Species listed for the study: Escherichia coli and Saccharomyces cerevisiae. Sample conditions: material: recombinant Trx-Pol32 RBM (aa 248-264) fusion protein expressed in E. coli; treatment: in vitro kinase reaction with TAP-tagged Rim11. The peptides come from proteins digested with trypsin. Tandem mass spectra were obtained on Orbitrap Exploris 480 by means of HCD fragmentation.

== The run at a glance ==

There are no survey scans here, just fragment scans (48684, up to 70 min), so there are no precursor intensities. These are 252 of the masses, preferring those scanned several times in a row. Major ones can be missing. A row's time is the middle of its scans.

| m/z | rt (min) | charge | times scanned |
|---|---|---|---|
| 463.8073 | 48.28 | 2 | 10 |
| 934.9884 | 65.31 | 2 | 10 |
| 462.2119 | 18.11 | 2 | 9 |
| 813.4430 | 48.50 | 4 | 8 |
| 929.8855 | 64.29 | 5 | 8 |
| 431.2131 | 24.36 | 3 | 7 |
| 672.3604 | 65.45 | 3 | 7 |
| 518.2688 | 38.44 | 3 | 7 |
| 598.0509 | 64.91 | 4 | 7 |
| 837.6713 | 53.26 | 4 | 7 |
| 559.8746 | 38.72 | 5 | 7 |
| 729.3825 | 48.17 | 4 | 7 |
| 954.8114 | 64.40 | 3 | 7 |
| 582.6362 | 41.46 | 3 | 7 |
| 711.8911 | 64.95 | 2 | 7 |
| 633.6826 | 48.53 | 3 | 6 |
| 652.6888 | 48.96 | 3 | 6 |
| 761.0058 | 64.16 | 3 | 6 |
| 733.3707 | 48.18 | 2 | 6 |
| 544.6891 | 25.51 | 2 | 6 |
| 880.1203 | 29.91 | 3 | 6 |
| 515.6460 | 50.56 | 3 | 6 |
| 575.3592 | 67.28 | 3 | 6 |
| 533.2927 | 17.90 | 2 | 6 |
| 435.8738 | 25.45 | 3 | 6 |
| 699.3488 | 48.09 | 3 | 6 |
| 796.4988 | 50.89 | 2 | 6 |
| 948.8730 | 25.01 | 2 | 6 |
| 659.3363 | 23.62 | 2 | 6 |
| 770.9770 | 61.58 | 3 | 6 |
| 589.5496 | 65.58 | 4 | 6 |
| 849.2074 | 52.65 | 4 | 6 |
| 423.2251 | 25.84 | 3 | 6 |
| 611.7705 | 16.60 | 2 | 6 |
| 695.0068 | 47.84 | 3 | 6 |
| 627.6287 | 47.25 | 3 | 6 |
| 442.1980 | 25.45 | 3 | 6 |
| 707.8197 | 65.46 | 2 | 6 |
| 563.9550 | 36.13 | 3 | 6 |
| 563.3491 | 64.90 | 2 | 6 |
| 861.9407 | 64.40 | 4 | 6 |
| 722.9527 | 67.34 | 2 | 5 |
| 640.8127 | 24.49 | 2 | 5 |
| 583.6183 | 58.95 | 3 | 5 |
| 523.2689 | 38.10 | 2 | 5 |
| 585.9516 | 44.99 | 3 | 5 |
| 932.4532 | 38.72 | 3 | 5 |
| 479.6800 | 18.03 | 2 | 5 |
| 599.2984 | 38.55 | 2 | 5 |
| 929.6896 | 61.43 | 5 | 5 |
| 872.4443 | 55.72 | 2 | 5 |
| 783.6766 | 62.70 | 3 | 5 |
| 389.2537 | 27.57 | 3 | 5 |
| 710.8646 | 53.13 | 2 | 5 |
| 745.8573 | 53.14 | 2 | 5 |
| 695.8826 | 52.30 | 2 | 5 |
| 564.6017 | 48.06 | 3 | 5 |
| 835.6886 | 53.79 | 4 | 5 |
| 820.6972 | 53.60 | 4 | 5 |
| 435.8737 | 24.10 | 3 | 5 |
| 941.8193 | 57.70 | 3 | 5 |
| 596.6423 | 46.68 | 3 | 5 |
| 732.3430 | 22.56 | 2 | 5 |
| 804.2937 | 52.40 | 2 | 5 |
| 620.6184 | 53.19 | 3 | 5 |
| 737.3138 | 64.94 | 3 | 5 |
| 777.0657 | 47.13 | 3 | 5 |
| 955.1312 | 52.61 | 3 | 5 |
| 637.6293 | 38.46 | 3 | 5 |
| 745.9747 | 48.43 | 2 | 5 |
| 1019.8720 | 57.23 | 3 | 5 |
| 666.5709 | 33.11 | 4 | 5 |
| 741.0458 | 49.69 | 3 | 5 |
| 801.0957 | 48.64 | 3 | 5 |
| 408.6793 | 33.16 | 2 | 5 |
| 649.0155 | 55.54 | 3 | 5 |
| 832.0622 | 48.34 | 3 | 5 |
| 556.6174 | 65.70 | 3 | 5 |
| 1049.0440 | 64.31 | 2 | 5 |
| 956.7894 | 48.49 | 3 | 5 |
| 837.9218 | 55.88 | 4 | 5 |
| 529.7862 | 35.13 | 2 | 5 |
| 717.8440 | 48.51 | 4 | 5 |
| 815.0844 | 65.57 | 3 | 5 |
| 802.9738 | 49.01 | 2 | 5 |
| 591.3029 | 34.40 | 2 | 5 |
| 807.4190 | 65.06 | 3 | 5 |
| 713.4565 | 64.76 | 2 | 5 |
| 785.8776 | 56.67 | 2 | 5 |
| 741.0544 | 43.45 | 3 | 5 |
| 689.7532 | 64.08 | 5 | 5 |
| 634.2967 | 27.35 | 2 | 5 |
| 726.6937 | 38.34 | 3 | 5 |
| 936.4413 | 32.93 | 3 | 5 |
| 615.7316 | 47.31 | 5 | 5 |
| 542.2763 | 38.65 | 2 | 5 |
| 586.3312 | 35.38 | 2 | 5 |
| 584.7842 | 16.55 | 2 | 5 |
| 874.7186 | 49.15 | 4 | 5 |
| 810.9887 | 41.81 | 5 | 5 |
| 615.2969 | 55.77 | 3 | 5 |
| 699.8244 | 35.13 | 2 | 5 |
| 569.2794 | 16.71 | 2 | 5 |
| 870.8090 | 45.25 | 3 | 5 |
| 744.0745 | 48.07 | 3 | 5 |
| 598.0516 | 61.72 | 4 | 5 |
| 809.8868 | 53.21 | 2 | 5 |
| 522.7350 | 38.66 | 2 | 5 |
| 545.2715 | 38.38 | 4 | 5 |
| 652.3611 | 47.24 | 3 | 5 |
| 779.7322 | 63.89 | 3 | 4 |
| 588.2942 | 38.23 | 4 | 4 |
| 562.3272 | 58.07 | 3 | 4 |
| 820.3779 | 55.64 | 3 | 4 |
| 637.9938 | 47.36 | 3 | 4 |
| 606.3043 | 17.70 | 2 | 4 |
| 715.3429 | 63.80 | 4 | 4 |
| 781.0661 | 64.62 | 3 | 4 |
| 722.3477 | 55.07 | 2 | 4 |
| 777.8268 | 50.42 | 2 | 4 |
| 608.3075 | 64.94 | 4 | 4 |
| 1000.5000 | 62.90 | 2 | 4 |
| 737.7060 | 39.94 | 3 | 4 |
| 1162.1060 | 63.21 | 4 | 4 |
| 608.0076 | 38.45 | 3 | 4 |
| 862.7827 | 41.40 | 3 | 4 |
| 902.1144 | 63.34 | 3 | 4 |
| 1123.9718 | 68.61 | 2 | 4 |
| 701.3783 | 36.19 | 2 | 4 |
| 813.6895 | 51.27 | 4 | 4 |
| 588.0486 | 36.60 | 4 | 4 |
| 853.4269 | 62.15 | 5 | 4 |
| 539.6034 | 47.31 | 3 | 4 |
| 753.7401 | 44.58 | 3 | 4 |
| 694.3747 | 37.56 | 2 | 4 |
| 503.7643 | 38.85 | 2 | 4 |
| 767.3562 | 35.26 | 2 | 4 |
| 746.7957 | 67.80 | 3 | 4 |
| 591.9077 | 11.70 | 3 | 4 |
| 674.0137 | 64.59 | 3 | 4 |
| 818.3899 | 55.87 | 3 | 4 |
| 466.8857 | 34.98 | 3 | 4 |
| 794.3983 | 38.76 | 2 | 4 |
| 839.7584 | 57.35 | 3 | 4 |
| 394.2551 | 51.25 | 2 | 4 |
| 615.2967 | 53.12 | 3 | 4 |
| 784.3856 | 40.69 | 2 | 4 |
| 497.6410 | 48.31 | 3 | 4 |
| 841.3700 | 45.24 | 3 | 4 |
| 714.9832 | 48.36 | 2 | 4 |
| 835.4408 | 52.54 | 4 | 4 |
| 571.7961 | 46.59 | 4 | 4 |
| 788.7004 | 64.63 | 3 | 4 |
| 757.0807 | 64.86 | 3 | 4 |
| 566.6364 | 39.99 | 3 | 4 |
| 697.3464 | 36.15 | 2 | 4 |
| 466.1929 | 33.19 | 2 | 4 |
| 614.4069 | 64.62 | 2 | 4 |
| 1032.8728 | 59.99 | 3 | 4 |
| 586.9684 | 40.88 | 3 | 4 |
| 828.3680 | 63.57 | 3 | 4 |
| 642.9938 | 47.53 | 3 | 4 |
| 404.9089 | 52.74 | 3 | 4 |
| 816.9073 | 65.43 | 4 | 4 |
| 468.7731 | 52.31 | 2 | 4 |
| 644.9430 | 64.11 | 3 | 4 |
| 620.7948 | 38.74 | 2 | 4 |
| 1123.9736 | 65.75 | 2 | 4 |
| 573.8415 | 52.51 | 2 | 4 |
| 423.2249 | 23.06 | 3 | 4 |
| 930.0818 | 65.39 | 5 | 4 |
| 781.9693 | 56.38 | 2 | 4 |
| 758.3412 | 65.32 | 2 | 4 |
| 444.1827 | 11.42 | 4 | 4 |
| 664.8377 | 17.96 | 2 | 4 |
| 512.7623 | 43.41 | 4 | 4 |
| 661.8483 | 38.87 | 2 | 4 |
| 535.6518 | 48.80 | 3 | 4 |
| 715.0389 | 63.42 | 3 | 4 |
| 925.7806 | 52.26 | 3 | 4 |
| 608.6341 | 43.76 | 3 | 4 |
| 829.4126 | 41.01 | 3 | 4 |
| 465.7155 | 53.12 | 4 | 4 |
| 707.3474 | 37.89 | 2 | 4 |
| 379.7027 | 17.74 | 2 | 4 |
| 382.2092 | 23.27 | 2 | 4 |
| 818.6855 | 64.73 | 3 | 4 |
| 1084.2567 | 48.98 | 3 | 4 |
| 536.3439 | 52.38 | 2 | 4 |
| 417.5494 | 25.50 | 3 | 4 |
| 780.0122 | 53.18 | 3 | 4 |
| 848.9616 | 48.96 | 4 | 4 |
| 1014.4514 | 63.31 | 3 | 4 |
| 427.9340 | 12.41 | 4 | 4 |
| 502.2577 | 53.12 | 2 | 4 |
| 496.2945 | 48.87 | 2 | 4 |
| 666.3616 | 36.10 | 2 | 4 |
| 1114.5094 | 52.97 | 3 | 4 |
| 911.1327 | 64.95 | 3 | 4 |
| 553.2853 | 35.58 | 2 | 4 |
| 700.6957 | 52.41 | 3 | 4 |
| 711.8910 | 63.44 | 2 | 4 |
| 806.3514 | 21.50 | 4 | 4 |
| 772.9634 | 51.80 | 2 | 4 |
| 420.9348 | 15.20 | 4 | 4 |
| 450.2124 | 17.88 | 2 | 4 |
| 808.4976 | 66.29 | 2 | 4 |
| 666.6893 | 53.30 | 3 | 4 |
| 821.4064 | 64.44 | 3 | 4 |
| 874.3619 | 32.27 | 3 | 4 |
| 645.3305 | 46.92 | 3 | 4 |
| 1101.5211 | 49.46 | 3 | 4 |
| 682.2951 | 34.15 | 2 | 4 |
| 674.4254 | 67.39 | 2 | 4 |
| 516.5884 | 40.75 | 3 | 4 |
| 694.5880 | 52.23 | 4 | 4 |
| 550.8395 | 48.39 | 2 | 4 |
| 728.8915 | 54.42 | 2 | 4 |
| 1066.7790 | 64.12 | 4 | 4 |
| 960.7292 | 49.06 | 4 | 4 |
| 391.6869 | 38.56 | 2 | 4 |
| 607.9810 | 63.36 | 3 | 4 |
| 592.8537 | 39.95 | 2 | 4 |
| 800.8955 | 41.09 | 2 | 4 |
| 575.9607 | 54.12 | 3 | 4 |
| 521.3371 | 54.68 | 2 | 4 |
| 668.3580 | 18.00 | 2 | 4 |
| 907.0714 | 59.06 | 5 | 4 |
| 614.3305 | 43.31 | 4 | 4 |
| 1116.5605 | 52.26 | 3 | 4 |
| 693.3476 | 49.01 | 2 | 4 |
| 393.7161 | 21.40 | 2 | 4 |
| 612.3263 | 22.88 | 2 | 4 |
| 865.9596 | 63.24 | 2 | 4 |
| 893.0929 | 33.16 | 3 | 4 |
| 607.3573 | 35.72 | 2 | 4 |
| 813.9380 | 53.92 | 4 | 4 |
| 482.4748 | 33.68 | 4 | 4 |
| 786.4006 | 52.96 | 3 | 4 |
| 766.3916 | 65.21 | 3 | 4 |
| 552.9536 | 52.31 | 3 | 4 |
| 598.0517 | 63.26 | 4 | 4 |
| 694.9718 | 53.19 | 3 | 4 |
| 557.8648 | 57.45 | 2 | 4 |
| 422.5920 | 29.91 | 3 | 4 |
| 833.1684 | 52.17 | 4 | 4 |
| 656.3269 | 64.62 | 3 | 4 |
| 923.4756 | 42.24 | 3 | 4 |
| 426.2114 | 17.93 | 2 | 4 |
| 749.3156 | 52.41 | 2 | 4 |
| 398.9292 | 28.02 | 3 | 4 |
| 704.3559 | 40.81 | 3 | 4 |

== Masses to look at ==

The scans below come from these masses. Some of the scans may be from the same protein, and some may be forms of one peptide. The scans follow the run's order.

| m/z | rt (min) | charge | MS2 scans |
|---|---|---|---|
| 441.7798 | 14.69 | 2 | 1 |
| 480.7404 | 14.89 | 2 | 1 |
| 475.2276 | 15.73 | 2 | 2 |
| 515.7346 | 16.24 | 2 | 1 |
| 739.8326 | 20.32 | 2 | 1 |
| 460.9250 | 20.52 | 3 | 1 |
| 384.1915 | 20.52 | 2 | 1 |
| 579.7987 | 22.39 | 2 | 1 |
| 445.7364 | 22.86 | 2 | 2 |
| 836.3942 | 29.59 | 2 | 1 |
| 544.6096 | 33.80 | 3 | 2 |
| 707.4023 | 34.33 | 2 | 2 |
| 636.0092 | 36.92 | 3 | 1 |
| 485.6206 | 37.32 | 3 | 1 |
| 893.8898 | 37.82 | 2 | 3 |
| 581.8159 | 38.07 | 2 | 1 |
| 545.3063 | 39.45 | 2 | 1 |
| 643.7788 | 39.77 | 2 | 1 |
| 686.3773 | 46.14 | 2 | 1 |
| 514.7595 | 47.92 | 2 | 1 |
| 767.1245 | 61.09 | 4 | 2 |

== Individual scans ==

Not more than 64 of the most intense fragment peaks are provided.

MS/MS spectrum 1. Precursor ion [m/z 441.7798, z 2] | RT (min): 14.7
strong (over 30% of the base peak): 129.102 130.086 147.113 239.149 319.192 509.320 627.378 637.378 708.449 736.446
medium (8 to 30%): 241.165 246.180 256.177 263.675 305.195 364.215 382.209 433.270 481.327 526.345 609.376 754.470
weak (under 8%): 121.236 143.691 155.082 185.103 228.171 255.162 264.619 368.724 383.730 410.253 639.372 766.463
Peak assignments:
147.113	y(1) +K
246.180	y(2) +V
627.378	y(6)
256.177	b(2) +VR
410.253	b(4) +PG
509.320	b(5) +V
255.162	b(5)^2
637.378	b(6) +Q
319.192	b(6)^2
736.446	b(7) +V
368.724	b(7)^2
129.102	y(1)-H2O
130.086	y(1)-NH3
228.171	y(2)-H2O
766.463	y(7)-NH3
383.730	y(7)-NH3^2
239.149	b(2)-NH3
481.327	a(5)
708.449	a(7)
433.270	p-NH3^2
155.082	internal PG
382.209	internal PGVQ
Assignment: VRPGVQVK
P(correct): 98%

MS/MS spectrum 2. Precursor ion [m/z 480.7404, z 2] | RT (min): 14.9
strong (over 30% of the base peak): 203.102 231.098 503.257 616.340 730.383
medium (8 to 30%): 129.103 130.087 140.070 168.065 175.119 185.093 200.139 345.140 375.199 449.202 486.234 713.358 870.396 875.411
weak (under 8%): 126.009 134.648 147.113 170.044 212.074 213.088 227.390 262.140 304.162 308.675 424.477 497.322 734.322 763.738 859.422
Peak assignments:
175.119	y(1) +R
304.162	y(2) +E
375.199	y(3) +A
503.257	y(4) +Q
616.340	y(5) +L
308.675	y(5)^2
730.383	y(6) +N
859.422	y(7) +E
231.098	b(2) +TE
345.140	b(3) +N
486.234	y(4)-NH3
713.358	y(6)-NH3
213.088	b(2)-H2O
203.102	a(2)
Assignment: TENLQAER
P(correct): 99%

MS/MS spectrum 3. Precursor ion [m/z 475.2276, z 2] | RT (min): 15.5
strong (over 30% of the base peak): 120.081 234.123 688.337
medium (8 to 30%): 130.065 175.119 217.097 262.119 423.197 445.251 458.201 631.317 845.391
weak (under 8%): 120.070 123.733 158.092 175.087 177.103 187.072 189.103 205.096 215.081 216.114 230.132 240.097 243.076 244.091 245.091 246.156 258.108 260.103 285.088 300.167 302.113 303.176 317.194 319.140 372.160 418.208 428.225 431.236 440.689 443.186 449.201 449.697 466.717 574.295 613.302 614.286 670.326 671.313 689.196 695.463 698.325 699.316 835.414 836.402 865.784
Peak assignments:
175.119	y(1) +R
246.156	y(2) +A
317.194	y(3) +A
445.251	y(4) +Q
574.295	y(5) +E
631.317	y(6) +G
688.337	y(7) +G
835.414	y(8) +F
418.208	y(8)^2
262.119	b(2) +NF
319.140	b(3) +G
158.092	y(1)-NH3
300.167	y(3)-NH3
428.225	y(4)-NH3
613.302	y(6)-H2O
614.286	y(6)-NH3
670.326	y(7)-H2O
671.313	y(7)-NH3
245.091	b(2)-NH3
302.113	b(3)-NH3
234.123	a(2)
466.717	p-NH3^2
177.103	internal FG-CO
187.072	internal GE
205.096	internal FG
240.097	internal EQ-H2O
244.091	internal GGE
258.108	internal EQ
120.081	Imm-F
Assignment: NFGGEQAAR
P(correct): 99%

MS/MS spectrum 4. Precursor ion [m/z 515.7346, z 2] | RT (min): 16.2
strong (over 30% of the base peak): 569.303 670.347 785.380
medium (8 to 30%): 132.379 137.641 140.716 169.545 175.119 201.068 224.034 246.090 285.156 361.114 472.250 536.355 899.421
Peak assignments:
175.119	y(1) +R
472.250	y(4) +PAE
569.303	y(5) +P
285.156	y(5)^2
670.347	y(6) +T
785.380	y(7) +D
899.421	y(8) +N
246.090	b(2) +MN
361.114	b(3) +D
Assignment: MNDTPPAER
P(correct): 99%

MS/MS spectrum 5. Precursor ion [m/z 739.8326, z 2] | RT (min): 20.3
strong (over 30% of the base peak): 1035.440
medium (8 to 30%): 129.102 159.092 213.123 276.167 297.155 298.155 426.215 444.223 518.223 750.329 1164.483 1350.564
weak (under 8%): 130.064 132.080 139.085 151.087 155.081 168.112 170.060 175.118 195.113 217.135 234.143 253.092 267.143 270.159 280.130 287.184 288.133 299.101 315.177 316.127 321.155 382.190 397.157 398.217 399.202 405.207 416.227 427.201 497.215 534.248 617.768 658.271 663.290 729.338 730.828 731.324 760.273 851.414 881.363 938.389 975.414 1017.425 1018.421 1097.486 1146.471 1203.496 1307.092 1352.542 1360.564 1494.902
Peak assignments:
175.118	y(1) +R
276.167	y(2) +T
405.207	y(3) +E
534.248	y(4) +E
663.290	y(5) +E
881.363	y(7) +M[Oxidation]A
938.389	y(8) +G
1035.440	y(9) +P
518.223	y(9)^2
1164.483	y(10) +E
1350.564	y(11) +W
315.177	b(2) +KW
444.223	b(3) +E
1203.496	b(10)
1017.425	y(9)-H2O
1018.421	y(9)-NH3
1146.471	y(10)-H2O
298.155	b(2)-NH3
426.215	b(3)-H2O
427.201	b(3)-NH3
287.184	a(2)
416.227	a(3)
730.828	p-H2O^2
731.324	p-NH3^2
155.081	internal PG
288.133	internal WE-CO
316.127	internal WE
159.092	Imm-W
Assignment: KWEPGM[Oxidation]AEEETR
P(correct): 99%

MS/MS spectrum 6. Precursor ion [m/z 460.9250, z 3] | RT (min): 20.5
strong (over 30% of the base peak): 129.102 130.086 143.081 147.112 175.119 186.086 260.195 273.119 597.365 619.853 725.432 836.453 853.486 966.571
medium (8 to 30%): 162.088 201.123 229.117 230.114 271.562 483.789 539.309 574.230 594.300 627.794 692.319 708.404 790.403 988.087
Peak assignments:
147.112	y(1) +K
260.195	y(2) +L
597.365	y(5) +SHL
725.432	y(6) +Q
853.486	y(7) +Q
966.571	y(8) +L
483.789	y(8)^2
619.853	y(11)^2 +SGQ
143.081	b(2) +AA
230.114	b(3) +S
129.102	y(1)-H2O
130.086	y(1)-NH3
708.404	y(6)-NH3
836.453	y(7)-NH3
539.309	y(9)-NH3^2
186.086	internal GQ
273.119	internal SGQ
Assignment: AASGQLQQSHLLK
P(correct): 99%

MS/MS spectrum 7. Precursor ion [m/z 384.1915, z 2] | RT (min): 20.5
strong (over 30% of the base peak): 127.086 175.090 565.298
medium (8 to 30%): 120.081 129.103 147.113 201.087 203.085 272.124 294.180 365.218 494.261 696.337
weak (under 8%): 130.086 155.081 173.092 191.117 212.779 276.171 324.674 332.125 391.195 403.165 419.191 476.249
Peak assignments:
147.113	y(1) +K
294.180	y(2) +F
365.218	y(3) +A
494.261	y(4) +E
565.298	y(5) +A
696.337	y(6) +M
203.085	b(2) +AM
403.165	b(4) +AE
129.103	y(1)-H2O
130.086	y(1)-NH3
276.171	y(2)-H2O
476.249	y(4)-H2O
175.090	a(2)
173.092	internal AE-CO
201.087	internal AE
272.124	internal AEA
332.125	internal MAE
419.191	internal AEAF
120.081	Imm-F
Assignment: AMAEAFK
P(correct): 99%

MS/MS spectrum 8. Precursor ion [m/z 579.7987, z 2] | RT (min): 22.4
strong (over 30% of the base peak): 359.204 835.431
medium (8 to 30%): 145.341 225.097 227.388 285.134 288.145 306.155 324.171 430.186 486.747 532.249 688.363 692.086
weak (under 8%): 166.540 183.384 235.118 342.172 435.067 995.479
Peak assignments:
359.204	y(3) +PSR
688.363	y(6) +TID
835.431	y(7) +F
486.747	y(8)^2 +H
324.171	b(3) +VSH
306.155	b(3)-H2O
225.097	internal SH
285.134	internal HF
Assignment: VSHFTIDPSR
P(correct): 90%

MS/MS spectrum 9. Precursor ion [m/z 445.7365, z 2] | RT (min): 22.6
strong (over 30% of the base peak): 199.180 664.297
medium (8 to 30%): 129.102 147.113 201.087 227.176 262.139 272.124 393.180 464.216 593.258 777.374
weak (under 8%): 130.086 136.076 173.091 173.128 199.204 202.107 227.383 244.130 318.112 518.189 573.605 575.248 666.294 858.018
Peak assignments:
147.113	y(1) +K
262.139	y(2) +D
393.180	y(3) +M
464.216	y(4) +A
593.258	y(5) +E
664.297	y(6) +A
777.374	y(7) +I
227.176	b(2) +LI
129.102	y(1)-H2O
130.086	y(1)-NH3
244.130	y(2)-H2O
575.248	y(5)-H2O
199.180	a(2)
173.091	internal AE-CO
201.087	internal AE
272.124	internal AEA
318.112	internal AMD
Assignment: LIAEAMDK
P(correct): 99%

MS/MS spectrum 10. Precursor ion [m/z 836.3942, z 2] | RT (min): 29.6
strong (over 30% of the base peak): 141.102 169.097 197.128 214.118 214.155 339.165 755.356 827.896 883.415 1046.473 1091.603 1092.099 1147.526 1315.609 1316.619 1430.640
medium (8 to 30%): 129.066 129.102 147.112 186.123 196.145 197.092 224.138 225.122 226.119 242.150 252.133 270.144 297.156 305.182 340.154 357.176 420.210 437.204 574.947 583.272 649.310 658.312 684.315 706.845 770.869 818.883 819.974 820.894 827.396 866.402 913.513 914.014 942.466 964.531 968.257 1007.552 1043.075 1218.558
Peak assignments:
147.112	y(1) +K
305.182	y(3) +SA
420.210	y(4) +D
583.272	y(5) +Y
684.315	y(6) +T
755.356	y(7) +A
883.415	y(8) +Q
1046.473	y(9) +Y
1147.526	y(10) +T
1218.558	y(11) +A
1315.609	y(12) +P
658.312	y(12)^2
1430.640	y(13) +D
242.150	b(2) +QI
357.176	b(3) +D
129.102	y(1)-H2O
649.310	y(12)-H2O^2
224.138	b(2)-H2O
225.122	b(2)-NH3
339.165	b(3)-H2O
340.154	b(3)-NH3
437.204	b(4)-NH3
214.155	a(2)
827.396	p-H2O^2
141.102	internal PA-CO
169.097	internal PA
252.133	internal PAT-H2O
270.144	internal PAT
827.896	p-H2O^2 M+1
1316.619	y(12) M+1
Assignment: QIDPATYQATYDSAK
P(correct): 99%

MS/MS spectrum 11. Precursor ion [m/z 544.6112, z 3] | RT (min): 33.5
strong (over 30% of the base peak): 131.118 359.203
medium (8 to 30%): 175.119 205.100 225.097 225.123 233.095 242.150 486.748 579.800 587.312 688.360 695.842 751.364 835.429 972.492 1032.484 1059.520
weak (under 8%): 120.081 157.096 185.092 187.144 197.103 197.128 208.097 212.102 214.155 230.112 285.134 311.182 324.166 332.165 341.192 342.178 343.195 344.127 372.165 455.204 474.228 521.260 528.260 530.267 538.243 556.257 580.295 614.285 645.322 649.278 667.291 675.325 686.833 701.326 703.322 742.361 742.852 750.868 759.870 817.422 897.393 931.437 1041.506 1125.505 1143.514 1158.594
Relative to scan 8, the neutral mass is about 473.23 Da heavier. Shared peaks include that scan's y(3), y(6), y(7) and y(8)^2.
Peak assignments:
175.119	y(1) +R
359.203	y(3) +PS
474.228	y(4) +D
587.312	y(5) +I
688.360	y(6) +T
835.429	y(7) +F
972.492	y(8) +H
486.748	y(8)^2
1059.520	y(9) +S
530.267	y(9)^2
645.322	y(11)^2 +MV
695.842	y(12)^2 +T
759.870	y(13)^2 +Q
242.150	b(2) +LQ
343.195	b(3) +T
1158.594	b(10)
579.800	b(10)^2
341.192	y(3)-H2O
342.178	y(3)-NH3
817.422	y(7)-H2O
1041.506	y(9)-H2O
521.260	y(9)-H2O^2
686.833	y(12)-H2O^2
750.868	y(13)-H2O^2
751.364	y(13)-NH3^2
225.123	b(2)-NH3
214.155	a(2)
157.096	internal PS-CO
185.092	internal PS
197.103	internal SH-CO
205.100	internal TM-CO
212.102	internal QT-H2O
225.097	internal SH
230.112	internal QT
233.095	internal TM
285.134	internal HF
324.166	internal VSH
332.165	internal TMV
372.165	internal SHF
455.204	internal MVSH
120.081	Imm-F
Assignment: LQTMVSHFTIDPSR
P(correct): 99%

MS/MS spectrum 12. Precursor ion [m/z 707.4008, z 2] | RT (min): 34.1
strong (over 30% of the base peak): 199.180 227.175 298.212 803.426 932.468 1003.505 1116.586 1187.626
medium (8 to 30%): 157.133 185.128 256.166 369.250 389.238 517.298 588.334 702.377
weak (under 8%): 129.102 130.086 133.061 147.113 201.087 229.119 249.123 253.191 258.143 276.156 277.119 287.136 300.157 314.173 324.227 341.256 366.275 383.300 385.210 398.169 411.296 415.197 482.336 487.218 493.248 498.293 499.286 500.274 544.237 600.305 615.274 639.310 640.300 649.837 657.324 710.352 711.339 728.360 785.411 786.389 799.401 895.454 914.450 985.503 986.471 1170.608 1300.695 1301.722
Peak assignments:
147.113	y(1) +K
276.156	y(2) +E
389.238	y(3) +L
517.298	y(4) +Q
588.334	y(5) +A
702.377	y(6) +N
803.426	y(7) +T
932.468	y(8) +E
1003.505	y(9) +A
1116.586	y(10) +L
1187.626	y(11) +A
227.175	b(2) +IL
298.212	b(3) +A
411.296	b(4) +L
482.336	b(5) +A
129.102	y(1)-H2O
130.086	y(1)-NH3
258.143	y(2)-H2O
499.286	y(4)-H2O
500.274	y(4)-NH3
785.411	y(7)-H2O
914.450	y(8)-H2O
985.503	y(9)-H2O
986.471	y(9)-NH3
493.248	y(9)-H2O^2
1170.608	y(11)-NH3
199.180	a(2)
383.300	a(4)
157.133	internal LA-CO
185.128	internal LA
201.087	internal AE
256.166	internal ALA
287.136	internal TNA
314.173	internal LAE
369.250	internal LALA
385.210	internal ALAE
Assignment: ILALAETNAQLEK
P(correct): 99%

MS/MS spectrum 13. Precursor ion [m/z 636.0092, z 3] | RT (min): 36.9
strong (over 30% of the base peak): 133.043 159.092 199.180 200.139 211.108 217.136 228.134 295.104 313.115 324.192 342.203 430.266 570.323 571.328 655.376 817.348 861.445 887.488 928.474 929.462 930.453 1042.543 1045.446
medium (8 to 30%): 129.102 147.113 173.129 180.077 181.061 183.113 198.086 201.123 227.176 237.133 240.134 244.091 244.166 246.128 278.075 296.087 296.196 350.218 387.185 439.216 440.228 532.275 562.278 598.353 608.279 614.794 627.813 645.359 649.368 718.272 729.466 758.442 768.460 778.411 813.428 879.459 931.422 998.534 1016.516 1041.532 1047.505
Peak assignments:
147.113	y(1) +K
430.266	y(4) +PSV
598.353	y(6) +PA
655.376	y(7) +G
768.460	y(8) +I
928.474	y(9) +C[Carbamidomethyl]
237.133	b(2) +HV
350.218	b(3) +L
649.368	b(6) +LAD
778.411	b(7) +E
879.459	b(8) +T
440.228	b(8)^2
129.102	y(1)-H2O
861.445	b(8)-H2O
133.043	Imm-C(cam)
Assignment: HVLLADETVC[Carbamidomethyl]IGPAPSVK
P(correct): 99%

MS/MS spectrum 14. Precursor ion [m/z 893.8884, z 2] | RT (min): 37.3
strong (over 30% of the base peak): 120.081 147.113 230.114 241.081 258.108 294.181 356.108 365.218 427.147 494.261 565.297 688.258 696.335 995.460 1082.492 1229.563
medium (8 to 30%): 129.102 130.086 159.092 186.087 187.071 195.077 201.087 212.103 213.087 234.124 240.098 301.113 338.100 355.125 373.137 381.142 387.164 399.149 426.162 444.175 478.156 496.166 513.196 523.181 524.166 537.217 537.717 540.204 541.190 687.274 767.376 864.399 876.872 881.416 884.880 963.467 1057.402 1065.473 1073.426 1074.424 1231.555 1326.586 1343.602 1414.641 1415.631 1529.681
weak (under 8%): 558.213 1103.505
Compared with scan 7, this peptide measures about 1019.39 Da heavier. The peaks in common include that scan's y(1), y(2), y(3), y(4), y(5) and y(6).
Peak assignments:
147.113	y(1) +K
294.181	y(2) +F
365.218	y(3) +A
494.261	y(4) +E
565.297	y(5) +A
696.335	y(6) +M
767.376	y(7) +A
881.416	y(8) +N
995.460	y(9) +N
1082.492	y(10) +S
1229.563	y(11) +F
1343.602	y(12) +N
1414.641	y(13) +A
1529.681	y(14) +D
258.108	b(2) +QE
373.137	b(3) +D
444.175	b(4) +A
558.213	b(5) +N
129.102	y(1)-H2O
130.086	y(1)-NH3
864.399	y(8)-NH3
1065.473	y(10)-NH3
1326.586	y(12)-NH3
240.098	b(2)-H2O
241.081	b(2)-NH3
355.125	b(3)-H2O
356.108	b(3)-NH3
426.162	b(4)-H2O
427.147	b(4)-NH3
540.204	b(5)-H2O
541.190	b(5)-NH3
687.274	b(6)-H2O
688.258	b(6)-NH3
1073.426	b(10)-H2O
230.114	a(2)
884.880	p-H2O^2
186.087	internal AN
187.071	internal DA
201.087	internal AE
301.113	internal DAN
387.164	internal SNNA
120.081	Imm-F
1074.424	b(10)-H2O M+1
Assignment: QEDANFSNNAMAEAFK
P(correct): 99%

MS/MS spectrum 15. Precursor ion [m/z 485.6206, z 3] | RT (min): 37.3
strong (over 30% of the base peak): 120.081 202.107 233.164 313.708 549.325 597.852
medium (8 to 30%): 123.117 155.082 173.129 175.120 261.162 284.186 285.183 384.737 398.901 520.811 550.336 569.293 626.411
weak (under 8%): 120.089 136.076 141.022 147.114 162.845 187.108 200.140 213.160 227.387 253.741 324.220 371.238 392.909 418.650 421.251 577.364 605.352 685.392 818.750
Peak assignments:
175.120	y(1) +R
371.238	y(3) +PV
626.411	y(5) +VR
313.708	y(5)^2
520.811	y(9)^2
549.325	y(10)^2 +G
597.852	y(11)^2 +P
398.901	y(11)^3
261.162	b(2) +FL
233.164	a(2)
155.082	internal PG
213.160	internal LV
569.293	internal PGSLVD
120.081	Imm-F
Assignment: FLPGSLVDVRPVR
P(correct): 99%

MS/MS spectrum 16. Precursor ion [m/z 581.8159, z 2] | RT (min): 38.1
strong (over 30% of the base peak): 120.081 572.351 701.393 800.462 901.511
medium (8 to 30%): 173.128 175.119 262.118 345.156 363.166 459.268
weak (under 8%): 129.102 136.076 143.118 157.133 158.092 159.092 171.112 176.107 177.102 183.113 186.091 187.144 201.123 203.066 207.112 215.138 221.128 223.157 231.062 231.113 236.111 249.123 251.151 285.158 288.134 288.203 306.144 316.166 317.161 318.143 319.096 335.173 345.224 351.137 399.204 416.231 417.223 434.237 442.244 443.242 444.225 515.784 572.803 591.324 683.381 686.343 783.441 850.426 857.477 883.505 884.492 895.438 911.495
Peak assignments:
175.119	y(1) +R
288.203	y(2) +I
345.224	y(3) +G
459.268	y(4) +N
572.351	y(5) +L
701.393	y(6) +E
800.462	y(7) +V
901.511	y(8) +T
262.118	b(3) +GGF
363.166	b(4) +T
158.092	y(1)-NH3
442.244	y(4)-NH3
683.381	y(6)-H2O
783.441	y(7)-NH3
883.505	y(8)-H2O
884.492	y(8)-NH3
515.784	y(9)-H2O^2
345.156	b(4)-H2O
444.225	b(5)-H2O
335.173	a(4)
572.803	p-H2O^2
143.118	internal GI-CO
171.112	internal GI
173.128	internal TV-CO
183.113	internal TV-H2O
201.123	internal TV
221.128	internal FT-CO
231.113	internal FT-H2O
249.123	internal FT
285.158	internal LNG
288.134	internal GFT-H2O
306.144	internal GFT
120.081	Imm-F
Assignment: GGFTVELNGIR
P(correct): 99%

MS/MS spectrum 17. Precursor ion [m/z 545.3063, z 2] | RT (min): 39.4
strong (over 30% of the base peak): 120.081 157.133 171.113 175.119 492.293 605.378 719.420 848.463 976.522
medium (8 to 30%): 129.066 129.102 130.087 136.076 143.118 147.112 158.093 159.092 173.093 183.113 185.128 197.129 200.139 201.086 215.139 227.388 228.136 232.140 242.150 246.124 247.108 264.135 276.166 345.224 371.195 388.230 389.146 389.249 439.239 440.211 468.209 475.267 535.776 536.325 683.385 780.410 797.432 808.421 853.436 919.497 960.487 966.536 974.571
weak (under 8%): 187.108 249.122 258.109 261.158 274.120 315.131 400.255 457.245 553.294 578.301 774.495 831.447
Peak assignments:
175.119	y(1) +R
232.140	y(2) +G
345.224	y(3) +L
492.293	y(4) +F
605.378	y(5) +I
719.420	y(6) +N
848.463	y(7) +E
919.497	y(8) +A
976.522	y(9) +G
171.113	b(2) +LG
242.150	b(3) +A
371.195	b(4) +E
158.093	y(1)-NH3
475.267	y(4)-NH3
468.209	b(5)-NH3
143.118	a(2)
129.066	internal GA
173.093	internal AE-CO
200.139	internal NI-CO
201.086	internal AE
228.136	internal NI
258.109	internal GAE
261.158	internal IF
315.131	internal AEN
120.081	Imm-F
Assignment: LGAENIFLGR
P(correct): 99%

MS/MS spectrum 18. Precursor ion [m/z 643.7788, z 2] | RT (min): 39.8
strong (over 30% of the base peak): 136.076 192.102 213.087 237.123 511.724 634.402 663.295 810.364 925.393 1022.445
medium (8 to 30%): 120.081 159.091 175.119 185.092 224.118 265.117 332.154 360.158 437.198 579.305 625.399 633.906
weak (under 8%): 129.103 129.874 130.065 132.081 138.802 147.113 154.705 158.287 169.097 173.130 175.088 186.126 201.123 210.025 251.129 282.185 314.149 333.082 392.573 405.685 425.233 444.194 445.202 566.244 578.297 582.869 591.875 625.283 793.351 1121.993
Peak assignments:
175.119	y(1) +R
437.198	y(3) +MM
566.244	y(4) +E
663.295	y(5) +P
332.154	y(5)^2
810.364	y(6) +F
405.685	y(6)^2
925.393	y(7) +D
1022.445	y(8) +P
511.724	y(8)^2
265.117	b(2) +YT
237.123	a(2)
185.092	internal PD-CO
213.087	internal PD
360.158	internal PDF
120.081	Imm-F
136.076	Imm-Y
Assignment: YTPDFPEMMR
P(correct): 99%

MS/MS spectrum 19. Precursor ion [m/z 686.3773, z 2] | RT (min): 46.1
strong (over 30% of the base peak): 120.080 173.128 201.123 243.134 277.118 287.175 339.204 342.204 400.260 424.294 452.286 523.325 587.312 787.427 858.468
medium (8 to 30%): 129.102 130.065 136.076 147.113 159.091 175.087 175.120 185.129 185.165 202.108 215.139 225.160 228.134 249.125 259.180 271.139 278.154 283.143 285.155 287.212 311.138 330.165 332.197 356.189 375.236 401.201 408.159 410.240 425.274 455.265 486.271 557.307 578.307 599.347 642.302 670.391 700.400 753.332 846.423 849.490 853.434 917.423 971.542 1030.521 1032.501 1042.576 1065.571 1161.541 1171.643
Peak assignments:
175.120	y(1) +R
375.236	y(3) +SL
587.312	y(5) +PD
700.400	y(6) +L
787.427	y(7) +S
858.468	y(8) +A
971.542	y(9) +L
486.271	y(9)^2
1042.576	y(10) +A
1171.643	y(11) +E
201.123	b(2) +SI
330.165	b(3) +E
401.201	b(4) +A
173.128	a(2)
Assignment: SIEALASLPDSLR
P(correct): 99%

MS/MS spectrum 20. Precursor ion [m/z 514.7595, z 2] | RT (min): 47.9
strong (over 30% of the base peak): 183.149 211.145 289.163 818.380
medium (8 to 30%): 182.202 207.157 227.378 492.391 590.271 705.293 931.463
Peak assignments:
289.163	y(2) +NR
590.271	y(4) +WD
705.293	y(5) +D
818.380	y(6) +I
931.463	y(7) +I
211.145	b(2) +PI
183.149	a(2)
Assignment: PIIDWDNR
P(correct): 99%

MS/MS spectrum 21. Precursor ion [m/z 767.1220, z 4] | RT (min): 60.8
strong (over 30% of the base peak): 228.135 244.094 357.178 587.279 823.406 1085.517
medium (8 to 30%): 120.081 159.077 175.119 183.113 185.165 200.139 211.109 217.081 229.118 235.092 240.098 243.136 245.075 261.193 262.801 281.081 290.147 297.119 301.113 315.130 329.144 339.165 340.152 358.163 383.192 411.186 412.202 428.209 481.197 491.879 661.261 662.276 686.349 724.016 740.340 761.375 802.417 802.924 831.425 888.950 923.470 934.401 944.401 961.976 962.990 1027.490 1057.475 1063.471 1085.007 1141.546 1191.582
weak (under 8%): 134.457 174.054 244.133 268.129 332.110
Peak assignments:
175.119	y(1) +R
290.147	y(2) +D
587.279	y(5) +PAE
686.349	y(6) +V
823.406	y(7) +H
412.202	y(7)^2
802.417	y(14)^2
961.976	y(17)^2 +FGD
1027.490	y(18)^2 +M
1085.007	y(19)^2 +D
1141.546	y(20)^2 +L
761.375	y(20)^3
228.135	b(2) +LN
357.178	b(3) +E
428.209	b(4) +A
211.109	b(2)-NH3
339.165	b(3)-H2O
340.152	b(3)-NH3
411.186	b(4)-NH3
200.139	a(2)
217.081	internal ED-CO
229.118	internal LD
244.094	internal NE
245.075	internal ED
297.119	internal NEA-H2O
315.130	internal NEA
329.144	internal AEQ
120.081	Imm-F
802.924	y(14)^2 M+1
Assignment: LNEAEQVLDMFGDHFGLNIVHVPAEDR
P(correct): 99%

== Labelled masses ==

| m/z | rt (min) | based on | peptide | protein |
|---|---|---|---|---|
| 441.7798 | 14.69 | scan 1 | VRPGVQVK | acrA |
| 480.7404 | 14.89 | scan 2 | TENLQAER | serS |
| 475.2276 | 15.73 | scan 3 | NFGGEQAAR | sdhA |
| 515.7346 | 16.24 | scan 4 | MNDTPPAER | malK |
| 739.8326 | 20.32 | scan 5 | KWEPGM[Oxidation]AEEETR | cysH |
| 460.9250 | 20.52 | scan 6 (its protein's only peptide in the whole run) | AASGQLQQSHLLK | rpmC (rests on one peptide) |
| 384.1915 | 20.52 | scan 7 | AMAEAFK | rpsA |
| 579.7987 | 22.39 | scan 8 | VSHFTIDPSR | uspG |
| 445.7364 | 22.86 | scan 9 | LIAEAMDK | groEL |
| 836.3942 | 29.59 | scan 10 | QIDPATYQATYDSAK | acrA |
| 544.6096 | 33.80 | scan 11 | LQTMVSHFTIDPSR | uspG |
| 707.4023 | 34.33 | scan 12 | ILALAETNAQLEK | cysH |
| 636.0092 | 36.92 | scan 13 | HVLLADETVC[Carbamidomethyl]IGPAPSVK | accC |
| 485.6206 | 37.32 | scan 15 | FLPGSLVDVRPVR | rpsA |
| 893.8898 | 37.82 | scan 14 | QEDANFSNNAMAEAFK | rpsA |
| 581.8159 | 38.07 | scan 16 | GGFTVELNGIR | rpsA |
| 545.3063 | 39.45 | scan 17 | LGAENIFLGR | mtlA |
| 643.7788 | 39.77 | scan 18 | YTPDFPEMMR | yqiB |
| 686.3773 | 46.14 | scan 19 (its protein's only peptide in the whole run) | SIEALASLPDSLR | waaG (rests on one peptide) |
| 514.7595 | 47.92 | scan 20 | PIIDWDNR | cysH |
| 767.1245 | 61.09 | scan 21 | LNEAEQVLDMFGDHFGLNIVHVPAEDR | guaA |

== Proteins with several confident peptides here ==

- Scans 1 and 10: 2 peptides of Multidrug efflux pump subunit AcrA (acrA, P0AE07). These scans cover residues 95-109 and 367-374 of its 397 residues.
- Scans 5, 12 and 20: 3 peptides of Phosphoadenosine 5'-phosphosulfate reductase (cysH, Q8X7U3). These scans cover residues 18-30, 181-188 and 220-231 of its 244 residues.
- Scans 7, 14, 15 and 16: 4 peptides of Small ribosomal subunit protein bS1 (rpsA, P0AG69). These scans cover residues 118-128, 130-142 and 537-552 of its 557 residues.
- Scans 8 and 11: 2 peptides of Universal stress protein UP12 (uspG, P39177). These scans cover residues 70-83 of its 142 residues.